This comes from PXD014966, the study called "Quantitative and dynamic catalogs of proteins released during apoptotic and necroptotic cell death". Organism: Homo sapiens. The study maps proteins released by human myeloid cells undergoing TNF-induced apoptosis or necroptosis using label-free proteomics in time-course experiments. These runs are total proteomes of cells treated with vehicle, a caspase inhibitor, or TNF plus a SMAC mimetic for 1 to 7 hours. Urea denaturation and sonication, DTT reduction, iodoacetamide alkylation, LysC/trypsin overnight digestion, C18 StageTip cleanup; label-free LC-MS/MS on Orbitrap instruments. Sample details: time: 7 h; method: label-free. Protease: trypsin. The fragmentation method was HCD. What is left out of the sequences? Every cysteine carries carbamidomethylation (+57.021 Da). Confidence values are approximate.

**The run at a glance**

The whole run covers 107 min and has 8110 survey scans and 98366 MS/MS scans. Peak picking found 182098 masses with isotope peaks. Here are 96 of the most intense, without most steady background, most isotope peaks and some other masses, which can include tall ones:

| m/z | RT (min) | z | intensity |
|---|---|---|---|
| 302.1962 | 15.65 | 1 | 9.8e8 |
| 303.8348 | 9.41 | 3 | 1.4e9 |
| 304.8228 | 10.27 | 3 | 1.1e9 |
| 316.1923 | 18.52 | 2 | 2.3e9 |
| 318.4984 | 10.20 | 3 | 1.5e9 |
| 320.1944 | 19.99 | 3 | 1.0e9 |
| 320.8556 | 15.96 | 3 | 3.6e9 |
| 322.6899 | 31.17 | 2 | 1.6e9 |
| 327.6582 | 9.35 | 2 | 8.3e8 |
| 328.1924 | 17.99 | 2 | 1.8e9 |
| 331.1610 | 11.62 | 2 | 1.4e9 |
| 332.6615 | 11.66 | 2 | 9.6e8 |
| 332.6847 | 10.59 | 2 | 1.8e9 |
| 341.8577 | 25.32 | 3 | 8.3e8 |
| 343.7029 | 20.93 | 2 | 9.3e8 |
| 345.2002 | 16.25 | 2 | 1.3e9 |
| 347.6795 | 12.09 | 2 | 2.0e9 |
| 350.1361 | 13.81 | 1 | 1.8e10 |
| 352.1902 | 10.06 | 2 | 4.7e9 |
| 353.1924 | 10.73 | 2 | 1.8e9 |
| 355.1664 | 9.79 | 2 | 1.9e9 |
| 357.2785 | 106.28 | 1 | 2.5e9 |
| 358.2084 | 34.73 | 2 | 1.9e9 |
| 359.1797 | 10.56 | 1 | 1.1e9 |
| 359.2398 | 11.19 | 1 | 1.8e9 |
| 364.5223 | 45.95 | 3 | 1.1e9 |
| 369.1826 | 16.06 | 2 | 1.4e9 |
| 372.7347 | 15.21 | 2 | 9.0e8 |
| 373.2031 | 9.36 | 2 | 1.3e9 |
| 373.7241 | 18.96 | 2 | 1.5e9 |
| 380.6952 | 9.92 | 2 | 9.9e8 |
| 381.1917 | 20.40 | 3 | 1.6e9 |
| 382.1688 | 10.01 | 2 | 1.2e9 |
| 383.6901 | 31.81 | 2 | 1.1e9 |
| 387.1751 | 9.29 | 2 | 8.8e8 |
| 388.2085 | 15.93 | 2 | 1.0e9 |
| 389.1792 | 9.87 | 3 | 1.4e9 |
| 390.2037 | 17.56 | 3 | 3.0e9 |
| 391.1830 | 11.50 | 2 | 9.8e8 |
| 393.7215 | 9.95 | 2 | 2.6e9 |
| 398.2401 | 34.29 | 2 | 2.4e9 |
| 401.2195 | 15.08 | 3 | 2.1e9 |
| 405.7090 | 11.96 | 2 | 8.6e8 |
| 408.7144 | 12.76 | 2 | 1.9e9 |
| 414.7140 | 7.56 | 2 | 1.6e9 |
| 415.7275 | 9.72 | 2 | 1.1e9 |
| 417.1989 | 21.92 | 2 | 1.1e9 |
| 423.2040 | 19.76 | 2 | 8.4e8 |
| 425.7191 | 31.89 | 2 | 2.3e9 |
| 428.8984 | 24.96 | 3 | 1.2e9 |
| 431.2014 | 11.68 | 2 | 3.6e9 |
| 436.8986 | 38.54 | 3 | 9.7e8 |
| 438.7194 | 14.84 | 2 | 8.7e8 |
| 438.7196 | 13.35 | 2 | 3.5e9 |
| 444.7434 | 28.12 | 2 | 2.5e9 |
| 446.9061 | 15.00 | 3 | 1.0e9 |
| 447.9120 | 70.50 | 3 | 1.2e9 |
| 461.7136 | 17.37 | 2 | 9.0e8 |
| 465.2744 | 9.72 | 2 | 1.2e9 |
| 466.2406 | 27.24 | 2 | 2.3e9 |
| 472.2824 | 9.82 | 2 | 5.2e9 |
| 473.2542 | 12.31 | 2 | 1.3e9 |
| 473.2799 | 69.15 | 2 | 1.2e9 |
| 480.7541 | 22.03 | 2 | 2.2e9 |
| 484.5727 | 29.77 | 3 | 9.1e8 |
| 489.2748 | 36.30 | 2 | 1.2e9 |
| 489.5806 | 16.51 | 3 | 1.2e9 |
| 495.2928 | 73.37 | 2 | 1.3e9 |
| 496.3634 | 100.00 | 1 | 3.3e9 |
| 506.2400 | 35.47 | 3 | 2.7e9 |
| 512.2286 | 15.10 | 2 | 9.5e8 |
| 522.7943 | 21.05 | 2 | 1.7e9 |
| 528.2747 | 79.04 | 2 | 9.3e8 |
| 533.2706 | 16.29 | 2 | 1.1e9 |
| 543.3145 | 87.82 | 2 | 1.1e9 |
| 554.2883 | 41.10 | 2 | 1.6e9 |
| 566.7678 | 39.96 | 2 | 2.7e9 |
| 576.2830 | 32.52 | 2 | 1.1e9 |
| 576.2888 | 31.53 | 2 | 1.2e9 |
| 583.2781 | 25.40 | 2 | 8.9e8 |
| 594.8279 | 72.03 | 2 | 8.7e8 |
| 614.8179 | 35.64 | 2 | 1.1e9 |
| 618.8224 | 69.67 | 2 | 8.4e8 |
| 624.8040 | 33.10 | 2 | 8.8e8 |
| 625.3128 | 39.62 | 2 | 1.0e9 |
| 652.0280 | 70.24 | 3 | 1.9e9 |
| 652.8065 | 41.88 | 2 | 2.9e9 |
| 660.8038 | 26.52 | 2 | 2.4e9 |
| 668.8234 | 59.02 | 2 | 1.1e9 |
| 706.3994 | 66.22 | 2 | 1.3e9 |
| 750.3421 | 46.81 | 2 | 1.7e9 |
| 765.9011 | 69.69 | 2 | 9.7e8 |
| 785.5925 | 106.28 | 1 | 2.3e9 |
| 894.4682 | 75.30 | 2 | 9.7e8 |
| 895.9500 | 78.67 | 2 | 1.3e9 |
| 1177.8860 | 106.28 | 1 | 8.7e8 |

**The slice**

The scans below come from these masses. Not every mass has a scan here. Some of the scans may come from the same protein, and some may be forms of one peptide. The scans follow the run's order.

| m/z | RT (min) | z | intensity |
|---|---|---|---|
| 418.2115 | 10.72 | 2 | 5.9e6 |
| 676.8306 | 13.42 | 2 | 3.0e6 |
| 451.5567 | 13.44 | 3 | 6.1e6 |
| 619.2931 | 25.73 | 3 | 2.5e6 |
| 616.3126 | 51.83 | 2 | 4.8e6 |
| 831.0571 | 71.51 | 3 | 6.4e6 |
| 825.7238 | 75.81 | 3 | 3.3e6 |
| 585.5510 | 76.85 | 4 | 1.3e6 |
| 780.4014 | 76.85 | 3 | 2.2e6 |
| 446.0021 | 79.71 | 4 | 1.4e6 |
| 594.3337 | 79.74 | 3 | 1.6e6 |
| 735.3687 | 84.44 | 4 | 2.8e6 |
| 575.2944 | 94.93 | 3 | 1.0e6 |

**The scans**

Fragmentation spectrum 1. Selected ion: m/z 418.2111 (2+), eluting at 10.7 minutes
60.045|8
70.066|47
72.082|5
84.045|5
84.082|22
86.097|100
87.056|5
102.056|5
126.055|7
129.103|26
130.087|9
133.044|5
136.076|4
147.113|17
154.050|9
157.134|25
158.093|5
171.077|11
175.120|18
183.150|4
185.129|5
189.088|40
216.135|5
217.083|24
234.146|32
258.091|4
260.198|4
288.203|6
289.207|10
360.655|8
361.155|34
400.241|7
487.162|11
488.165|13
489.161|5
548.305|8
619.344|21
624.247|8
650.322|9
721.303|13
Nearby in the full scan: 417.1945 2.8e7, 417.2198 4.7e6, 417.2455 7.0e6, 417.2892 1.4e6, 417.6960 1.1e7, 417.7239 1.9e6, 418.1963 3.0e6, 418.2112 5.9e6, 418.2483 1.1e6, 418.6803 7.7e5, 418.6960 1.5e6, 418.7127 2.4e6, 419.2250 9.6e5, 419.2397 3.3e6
Assignment: SEASSNLK
ID confidence: 85%
Alternatives: SEEQKSK 15%
The evidence is split between these peptides.
From: Inverted formin-2 (INF2, Q27J81)
What each peak is (first sequence):
| m/z | ion |
|---|---|
| 86.097 | imm L/I |
| 189.088 | a2 |
| 129.103 | y1-H2O |
| 217.083 | b2 |
| 84.082 | imm K-NH3 |
| 619.344 | y6 |
| 147.113 | y1 |
| 130.087 | y1-NH3 |
| 60.045 | a1 |
| 548.305 | y5 |
| 102.056 | imm E |
| 84.045 | imm E-H2O |
| 87.056 | imm N |
| 260.198 | y2 |

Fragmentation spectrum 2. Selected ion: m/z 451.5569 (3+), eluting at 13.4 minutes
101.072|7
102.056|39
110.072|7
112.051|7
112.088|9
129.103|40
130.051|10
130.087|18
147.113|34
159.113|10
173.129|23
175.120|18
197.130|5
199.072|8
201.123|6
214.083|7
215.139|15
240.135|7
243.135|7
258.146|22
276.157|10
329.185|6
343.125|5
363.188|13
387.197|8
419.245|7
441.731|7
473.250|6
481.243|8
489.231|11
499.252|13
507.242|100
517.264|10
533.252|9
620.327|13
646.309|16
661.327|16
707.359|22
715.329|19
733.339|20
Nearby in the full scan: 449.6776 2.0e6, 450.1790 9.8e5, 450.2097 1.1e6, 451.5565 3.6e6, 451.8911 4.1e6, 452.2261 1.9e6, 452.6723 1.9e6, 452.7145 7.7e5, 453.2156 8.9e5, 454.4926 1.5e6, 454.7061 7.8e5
Assignment: KAESTESIGSSEK
ID confidence: 99%
From: Regulator of nonsense transcripts 3B (UPF3B, Q9BZI7)
What each peak is:
| m/z | ion |
|---|---|
| 507.242 | y5 |
| 129.103 | y1-H2O |
| 102.056 | imm E |
| 147.113 | y1 |
| 173.129 | int(SI-CO) |
| 707.359 | y7 |
| 258.146 | y2-H2O |
| 733.339 | b7 |
| 715.329 | b7-H2O |
| 130.087 | y1-NH3 |
| 646.309 | b6 |
| 363.188 | y3 |
| 499.252 | b5-H2O |
| 620.327 | y6 |
| 489.231 | y5-H2O |
| 276.157 | y2 |
| 517.264 | b5 |
| 329.185 | b3 |
| 201.123 | int(SI) |

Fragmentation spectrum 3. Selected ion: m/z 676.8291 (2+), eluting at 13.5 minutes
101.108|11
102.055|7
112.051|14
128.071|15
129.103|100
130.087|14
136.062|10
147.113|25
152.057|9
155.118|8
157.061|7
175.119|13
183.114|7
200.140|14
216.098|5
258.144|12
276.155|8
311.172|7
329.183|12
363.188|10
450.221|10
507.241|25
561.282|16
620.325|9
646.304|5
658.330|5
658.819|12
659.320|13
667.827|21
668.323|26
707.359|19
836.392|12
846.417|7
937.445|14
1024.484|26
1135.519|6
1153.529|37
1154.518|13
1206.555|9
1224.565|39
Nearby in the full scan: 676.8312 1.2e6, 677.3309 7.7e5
The same neutral mass as scan 2, in a different charge state and at about the same time. Shared peaks include that scan's b3, b6, y1, y2, y3, y5, y6 and y7.
Assignment: KAESTESIGSSEK
ID confidence: 99%
From: Regulator of nonsense transcripts 3B (UPF3B, Q9BZI7)
What each peak is:
| m/z | ion |
|---|---|
| 129.103 | y1-H2O |
| 1224.565 | y12 |
| 1153.529 | y11 |
| 668.323 | p-NH3++ |
| 1024.484 | y10 |
| 147.113 | y1 |
| 507.241 | y5 |
| 667.827 | p-H2O++ |
| 707.359 | y7 |
| 937.445 | y9 |
| 130.087 | y1-NH3 |
| 200.140 | b2 |
| 329.183 | b3 |
| 836.392 | y8 |
| 258.144 | y2-H2O |
| 101.108 | a1 |
| 363.188 | y3 |
| 450.221 | y4 |
| 620.325 | y6 |
| 1206.555 | b12 |
| 276.155 | y2 |
| 311.172 | b3-H2O |
| 846.417 | b8 |
| 102.055 | imm E |
| 183.114 | b2-NH3 |
| 1135.519 | y11-H2O |
| 646.304 | b6 |

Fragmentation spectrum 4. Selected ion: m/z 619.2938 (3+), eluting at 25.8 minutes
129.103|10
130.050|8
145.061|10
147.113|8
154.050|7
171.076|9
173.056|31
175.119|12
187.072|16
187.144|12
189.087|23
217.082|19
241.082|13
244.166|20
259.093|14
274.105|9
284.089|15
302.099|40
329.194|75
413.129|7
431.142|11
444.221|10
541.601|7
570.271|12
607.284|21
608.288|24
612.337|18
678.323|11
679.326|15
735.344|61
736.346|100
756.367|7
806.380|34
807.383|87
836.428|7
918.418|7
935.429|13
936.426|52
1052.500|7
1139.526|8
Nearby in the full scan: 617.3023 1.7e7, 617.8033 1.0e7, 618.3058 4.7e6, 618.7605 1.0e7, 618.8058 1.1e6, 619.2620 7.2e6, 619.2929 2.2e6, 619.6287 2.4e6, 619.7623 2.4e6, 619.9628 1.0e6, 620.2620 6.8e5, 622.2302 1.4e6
Assignment: SEQGTLTSSESHPEAAPK
ID confidence: 90%
From: Disks large-associated protein 4 (DLGAP4, Q9Y2H0)
What each peak is:
| m/z | ion |
|---|---|
| 189.087 | a2 |
| 244.166 | y2 |
| 217.082 | b2 |
| 612.337 | y6 |
| 570.271 | y11++ |
| 129.103 | y1-H2O |
| 147.113 | y1 |
| 1139.526 | y11 |
| 1052.500 | y10 |
| 756.367 | y15++ |
| 836.428 | y8 |
Likely interfering peptide: DGEEAGAYDGPR, 2+, precursor 618.76. Ions: b2 173.056, y1 175.119, b3 302.099, y3 329.194, b4 431.142, y4 444.221, y5 607.284, y6 678.323, y7 735.344, y8 806.380, y9 935.429

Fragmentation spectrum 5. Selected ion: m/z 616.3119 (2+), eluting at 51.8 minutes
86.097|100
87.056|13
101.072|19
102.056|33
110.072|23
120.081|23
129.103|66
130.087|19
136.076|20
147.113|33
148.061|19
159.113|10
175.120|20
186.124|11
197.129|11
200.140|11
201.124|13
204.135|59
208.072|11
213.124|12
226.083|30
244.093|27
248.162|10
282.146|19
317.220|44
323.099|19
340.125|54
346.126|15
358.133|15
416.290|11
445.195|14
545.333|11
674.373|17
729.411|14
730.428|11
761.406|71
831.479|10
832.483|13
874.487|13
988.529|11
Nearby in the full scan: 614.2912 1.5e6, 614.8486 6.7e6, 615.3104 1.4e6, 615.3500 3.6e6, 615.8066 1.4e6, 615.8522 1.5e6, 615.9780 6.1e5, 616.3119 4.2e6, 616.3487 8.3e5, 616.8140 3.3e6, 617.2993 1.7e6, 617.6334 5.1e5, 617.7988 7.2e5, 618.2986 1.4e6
Assignment: ENNLSEEVLGK
ID confidence: 99%
From: Disks large-associated protein 4 (DLGAP4, Q9Y2H0)
What each peak is:
| m/z | ion |
|---|---|
| 86.097 | imm L/I |
| 761.406 | y7 |
| 129.103 | y1-H2O |
| 204.135 | y2 |
| 340.125 | b3-H2O |
| 317.220 | y3 |
| 147.113 | y1 |
| 102.056 | a1 |
| 226.083 | b2-H2O |
| 244.093 | b2 |
| 130.087 | y1-NH3 |
| 674.373 | y6 |
| 346.126 | int(SEE) |
| 358.133 | b3 |
| 445.195 | int(SEEV) |
| 87.056 | imm N |
| 201.124 | int(LS) |
| 874.487 | y8 |
| 416.290 | y4 |
| 988.529 | y9 |
| 186.124 | y2-H2O |
| 545.333 | y5 |

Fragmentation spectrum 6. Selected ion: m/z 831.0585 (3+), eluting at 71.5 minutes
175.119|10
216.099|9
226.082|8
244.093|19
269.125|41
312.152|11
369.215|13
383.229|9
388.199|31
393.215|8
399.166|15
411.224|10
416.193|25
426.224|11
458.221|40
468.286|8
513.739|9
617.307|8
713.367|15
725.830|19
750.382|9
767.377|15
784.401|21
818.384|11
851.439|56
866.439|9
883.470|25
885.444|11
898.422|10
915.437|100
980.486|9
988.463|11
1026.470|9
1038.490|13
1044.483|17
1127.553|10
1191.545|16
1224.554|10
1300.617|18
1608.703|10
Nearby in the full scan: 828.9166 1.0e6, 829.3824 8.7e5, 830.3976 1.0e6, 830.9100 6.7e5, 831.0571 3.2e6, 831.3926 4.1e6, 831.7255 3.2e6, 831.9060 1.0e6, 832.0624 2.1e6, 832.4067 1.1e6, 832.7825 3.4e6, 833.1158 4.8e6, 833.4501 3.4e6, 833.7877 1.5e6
Assignment: PGNFPSLAVSSNEFEPSNSHM[Oxidation]VK
ID confidence: 99%
From: Polycomb protein SUZ12 (SUZ12, Q15022)
What each peak is:
| m/z | ion |
|---|---|
| 915.437 | y8 |
| 851.439 | y8-CH4SO |
| 269.125 | b3 |
| 458.221 | y8++ |
| 388.199 | a4 |
| 416.193 | b4 |
| 883.470 | b9 |
| 784.401 | b8 |
| 244.093 | int(NE) |
| 1300.617 | b13 |
| 1044.483 | y9 |
| 1191.545 | y10 |
| 713.367 | b7 |
| 399.166 | b4-NH3 |
| 767.377 | b8-NH3 |
| 369.215 | int(PSLA) |
| 1038.490 | y19++ |
| 818.384 | y7 |
| 426.224 | y8-CH4SO++ |
| 1608.703 | y14 |
| 1127.553 | y10-CH4SO |
| 216.099 | int(NE-CO) |
| 1026.470 | y9-H2O |
| 980.486 | y9-CH4SO |
| 866.439 | b9-NH3 |
| 513.739 | y9-H2O++ |
| 226.082 | int(NE-H2O) |
| 468.286 | int(PSLAV) |
| 393.215 | y3 |
| 617.307 | y5 |

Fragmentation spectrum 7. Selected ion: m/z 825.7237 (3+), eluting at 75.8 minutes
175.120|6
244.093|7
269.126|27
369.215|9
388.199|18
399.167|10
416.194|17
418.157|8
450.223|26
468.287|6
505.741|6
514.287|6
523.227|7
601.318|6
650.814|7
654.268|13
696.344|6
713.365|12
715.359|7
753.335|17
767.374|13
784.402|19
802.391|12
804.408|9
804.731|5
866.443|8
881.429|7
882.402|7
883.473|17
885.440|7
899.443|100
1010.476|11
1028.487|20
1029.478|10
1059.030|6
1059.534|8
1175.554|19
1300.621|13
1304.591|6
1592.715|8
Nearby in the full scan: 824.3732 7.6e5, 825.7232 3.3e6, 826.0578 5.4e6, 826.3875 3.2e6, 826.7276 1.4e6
Against scan 6, the neutral mass is about 16.00 Da lighter. Recurring here: scan 6's b3, b4, b7, b8, b9 and b13. Shifted by that mass, divided by the ion's charge: scan 6's y5 to 601.318, y7 to 802.391, y8 to 899.443, y8++ to 450.223, y9 to 1028.487.
Assignment: PGNFPSLAVSSNEFEPSNSHMVK
ID confidence: 99%
From: Polycomb protein SUZ12 (SUZ12, Q15022)
What each peak is:
| m/z | ion |
|---|---|
| 899.443 | y8 |
| 269.126 | b3 |
| 450.223 | y8++ |
| 1028.487 | y9 |
| 784.402 | b8 |
| 1175.554 | y10 |
| 388.199 | a4 |
| 883.473 | b9 |
| 416.194 | b4 |
| 753.335 | y13++ |
| 767.374 | b8-NH3 |
| 1300.621 | b13 |
| 654.268 | int(PSNSHM) |
| 713.365 | b7 |
| 802.391 | y7 |
| 1010.476 | y9-H2O |
| 399.167 | b4-NH3 |
| 369.215 | int(PSLA) |
| 1592.715 | y14 |
| 866.443 | b9-NH3 |
| 418.157 | int(SSNE) |
| 244.093 | int(NE) |
| 881.429 | y8-H2O |
| 715.359 | y6 |
| 523.227 | int(PSNSH) |
| 505.741 | y9-H2O++ |
| 696.344 | b7-NH3 |
| 468.287 | int(PSLAV) |
| 601.318 | y5 |
| 1304.591 | y11 |
| 514.287 | y4 |

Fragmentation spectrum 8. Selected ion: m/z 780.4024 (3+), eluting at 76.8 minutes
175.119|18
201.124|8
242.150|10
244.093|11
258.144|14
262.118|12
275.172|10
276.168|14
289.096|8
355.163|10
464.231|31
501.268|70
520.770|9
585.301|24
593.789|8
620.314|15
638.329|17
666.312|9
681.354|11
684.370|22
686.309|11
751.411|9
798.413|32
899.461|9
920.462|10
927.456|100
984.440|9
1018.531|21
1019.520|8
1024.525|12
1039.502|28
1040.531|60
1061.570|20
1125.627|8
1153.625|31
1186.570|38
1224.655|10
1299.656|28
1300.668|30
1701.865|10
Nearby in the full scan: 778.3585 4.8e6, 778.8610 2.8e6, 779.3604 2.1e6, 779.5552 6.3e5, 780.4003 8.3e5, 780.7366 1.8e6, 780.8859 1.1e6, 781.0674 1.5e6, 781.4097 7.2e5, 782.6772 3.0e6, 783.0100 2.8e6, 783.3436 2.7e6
Assignment: RIEGEVNEILFCQLHPEQK
ID confidence: 99%
From: eEF1A lysine and N-terminal methyltransferase (METTL13, Q8N6R0)
What each peak is:
| m/z | ion |
|---|---|
| 927.456 | b8 |
| 501.268 | y4 |
| 1040.531 | b9 |
| 1186.570 | y9 |
| 798.413 | b7 |
| 464.231 | b8++ |
| 1153.625 | b10 |
| 1300.668 | y10 isotope |
| 1039.502 | y8 |
| 1299.656 | y10 |
| 585.301 | b5 |
| 684.370 | b6 |
| 638.329 | y5 |
| 620.314 | y5-H2O |
| 258.144 | y2-NH3 |
| 244.093 | int(NE) |
| 242.150 | int(QL) |
| 275.172 | y2 |
| 1701.865 | b14 |
| 355.163 | int(PEQ) |
| 520.770 | b9++ |
| 899.461 | a8 |
| 751.411 | y6 |
| 1125.627 | a10 |
| 289.096 | int(CQ) |
| 593.789 | y9++ |

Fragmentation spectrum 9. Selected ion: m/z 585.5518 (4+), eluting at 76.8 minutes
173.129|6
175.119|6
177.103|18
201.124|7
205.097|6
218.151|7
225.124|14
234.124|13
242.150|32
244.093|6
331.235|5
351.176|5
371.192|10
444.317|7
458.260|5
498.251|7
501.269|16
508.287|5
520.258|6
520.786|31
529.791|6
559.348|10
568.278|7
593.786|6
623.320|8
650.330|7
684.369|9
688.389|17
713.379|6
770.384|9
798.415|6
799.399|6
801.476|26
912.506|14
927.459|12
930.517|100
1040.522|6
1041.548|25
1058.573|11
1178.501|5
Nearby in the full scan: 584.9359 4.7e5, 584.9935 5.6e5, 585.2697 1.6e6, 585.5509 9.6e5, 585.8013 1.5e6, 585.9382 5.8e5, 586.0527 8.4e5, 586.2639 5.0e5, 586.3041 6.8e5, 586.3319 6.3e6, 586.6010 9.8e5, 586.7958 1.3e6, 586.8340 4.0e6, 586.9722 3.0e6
Same neutral mass as scan 8, at another charge and at about the same time. The peaks in common include scan 8's b6, b7, b8, y4 and y9++.
Assignment: RIEGEVNEILFCQLHPEQK
ID confidence: 90%
From: eEF1A lysine and N-terminal methyltransferase (METTL13, Q8N6R0)
What each peak is:
| m/z | ion |
|---|---|
| 501.269 | y4 |
| 927.459 | b8 |
| 684.369 | b6 |
| 568.278 | b5-NH3 |
| 650.330 | y10++ |
| 520.258 | y8++ |
| 593.786 | y9++ |
| 798.415 | b7 |

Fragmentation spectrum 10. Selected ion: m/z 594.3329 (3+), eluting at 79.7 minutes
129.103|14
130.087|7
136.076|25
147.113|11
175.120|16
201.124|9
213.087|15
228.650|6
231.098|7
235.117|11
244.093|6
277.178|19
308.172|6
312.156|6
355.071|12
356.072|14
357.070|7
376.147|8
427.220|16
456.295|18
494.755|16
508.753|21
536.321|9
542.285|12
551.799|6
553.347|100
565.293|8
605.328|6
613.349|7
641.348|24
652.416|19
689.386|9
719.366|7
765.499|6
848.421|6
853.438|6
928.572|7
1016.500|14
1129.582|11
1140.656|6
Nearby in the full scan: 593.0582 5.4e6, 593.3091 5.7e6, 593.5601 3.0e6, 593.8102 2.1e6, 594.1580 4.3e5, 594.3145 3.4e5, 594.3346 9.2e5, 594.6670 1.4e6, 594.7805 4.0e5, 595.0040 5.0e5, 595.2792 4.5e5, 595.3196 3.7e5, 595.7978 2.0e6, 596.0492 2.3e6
Assignment: PHLGHVPDYLVPPALR
ID confidence: 99%
From: Probable ATP-dependent RNA helicase DDX56 (DDX56, Q9NY93)
What each peak is:
| m/z | ion |
|---|---|
| 553.347 | y5 |
| 136.076 | imm Y |
| 641.348 | b6 |
| 508.753 | b9++ |
| 652.416 | y6 |
| 277.178 | y5++ |
| 456.295 | y4 |
| 427.220 | b8++ |
| 175.120 | y1 |
| 213.087 | int(PD) |
| 1016.500 | b9 |
| 542.285 | b5 |
| 1129.582 | b10 |
| 235.117 | b2 |
| 536.321 | y5-NH3 |
| 565.293 | b10++ |
| 928.572 | y8 |
| 853.438 | b8 |
| 312.156 | int(VPD) |
| 1140.656 | y10 |
| 228.650 | y4++ |
| 765.499 | y7 |
| 308.172 | int(HLG) |

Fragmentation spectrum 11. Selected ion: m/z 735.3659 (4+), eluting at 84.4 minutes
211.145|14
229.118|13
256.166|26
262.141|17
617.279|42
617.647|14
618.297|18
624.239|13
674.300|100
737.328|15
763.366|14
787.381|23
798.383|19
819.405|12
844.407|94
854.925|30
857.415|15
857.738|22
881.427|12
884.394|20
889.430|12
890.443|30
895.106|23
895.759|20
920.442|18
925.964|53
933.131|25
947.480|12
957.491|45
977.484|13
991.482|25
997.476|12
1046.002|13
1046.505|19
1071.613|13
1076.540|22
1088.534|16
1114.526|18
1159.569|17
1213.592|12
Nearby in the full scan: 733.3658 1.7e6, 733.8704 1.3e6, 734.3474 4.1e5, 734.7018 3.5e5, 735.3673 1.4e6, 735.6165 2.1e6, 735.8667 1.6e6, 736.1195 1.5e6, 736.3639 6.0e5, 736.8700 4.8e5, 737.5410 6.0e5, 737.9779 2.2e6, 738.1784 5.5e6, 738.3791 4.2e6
Assignment: AALLDNLHDELHAHTQAMLGLGPEEDK
ID confidence: 99%
From: Rap1 GTPase-activating protein 2 (RAP1GAP2, Q684P5)
What each peak is:
| m/z | ion |
|---|---|
| 674.300 | y6 |
| 844.407 | y8 |
| 925.964 | b17++ |
| 957.491 | y9 |
| 617.279 | y5 |
| 890.443 | b16++ |
| 256.166 | b3 |
| 991.482 | b18++ |
| 787.381 | y7 |
| 895.106 | y24+++ |
| 1076.540 | b20++ |
| 1046.505 | y19++ isotope |
| 1114.526 | y20++ |
| 1159.569 | y11 |
| 262.141 | y2 |
| 1088.534 | y10 |
| 617.647 | b17+++ |
| 763.366 | y14++ |
| 1046.002 | y19++ |
| 229.118 | int(LD) |

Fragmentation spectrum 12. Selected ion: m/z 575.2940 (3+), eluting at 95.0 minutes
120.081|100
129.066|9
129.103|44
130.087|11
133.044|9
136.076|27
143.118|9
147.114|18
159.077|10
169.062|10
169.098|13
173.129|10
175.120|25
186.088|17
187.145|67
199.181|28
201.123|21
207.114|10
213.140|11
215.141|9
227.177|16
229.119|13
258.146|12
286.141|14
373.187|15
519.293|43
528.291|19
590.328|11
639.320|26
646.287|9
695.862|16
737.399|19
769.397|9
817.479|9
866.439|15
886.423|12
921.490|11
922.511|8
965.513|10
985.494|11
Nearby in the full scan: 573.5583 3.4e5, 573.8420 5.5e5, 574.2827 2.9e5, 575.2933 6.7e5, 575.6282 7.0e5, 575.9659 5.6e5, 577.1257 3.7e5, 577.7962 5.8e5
Assignment: GQEYPAIVEFAPFQK
ID confidence: 99%
From: Regulator of nonsense transcripts 3B (UPF3B, Q9BZI7)
What each peak is:
| m/z | ion |
|---|---|
| 120.081 | imm F |
| 129.103 | y1-H2O |
| 519.293 | y4 |
| 136.076 | imm Y |
| 737.399 | y6 |
| 147.114 | y1 |
| 186.088 | b2 |
| 373.187 | int(PFQ) |
| 866.439 | y7 |
| 258.146 | y2-NH3 |
| 590.328 | y5 |
| 130.087 | y1-NH3 |
| 965.513 | y8 |
| 169.062 | b2-NH3 |
| 646.287 | b6 |

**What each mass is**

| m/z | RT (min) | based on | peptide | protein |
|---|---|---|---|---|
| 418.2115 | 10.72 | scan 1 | SEASSNLK | INF2 |
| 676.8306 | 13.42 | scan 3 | KAESTESIGSSEK | UPF3B |
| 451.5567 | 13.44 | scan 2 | KAESTESIGSSEK | UPF3B |
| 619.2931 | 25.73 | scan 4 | SEQGTLTSSESHPEAAPK | DLGAP4 |
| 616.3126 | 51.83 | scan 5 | ENNLSEEVLGK | DLGAP4 |
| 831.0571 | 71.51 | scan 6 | PGNFPSLAVSSNEFEPSNSHM[Oxidation]VK | SUZ12 |
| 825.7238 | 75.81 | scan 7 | PGNFPSLAVSSNEFEPSNSHMVK | SUZ12 |
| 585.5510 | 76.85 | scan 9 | RIEGEVNEILFCQLHPEQK | METTL13 |
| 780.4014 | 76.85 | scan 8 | RIEGEVNEILFCQLHPEQK | METTL13 |
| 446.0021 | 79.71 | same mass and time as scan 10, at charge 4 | PHLGHVPDYLVPPALR | DDX56 |
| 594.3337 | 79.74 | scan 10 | PHLGHVPDYLVPPALR | DDX56 |
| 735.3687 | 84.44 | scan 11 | AALLDNLHDELHAHTQAMLGLGPEEDK | RAP1GAP2 |
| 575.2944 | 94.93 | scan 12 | GQEYPAIVEFAPFQK | UPF3B |

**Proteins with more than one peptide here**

- Scans 2, 3 and 12: 2 peptides of Regulator of nonsense transcripts 3B (UPF3B, Q9BZI7). These scans cover residues 124-138 and 406-418 of its 483 residues.
- Scans 4 and 5: 2 peptides of Disks large-associated protein 4 (DLGAP4, Q9Y2H0). These scans cover residues 644-661 and 831-841 of its 992 residues.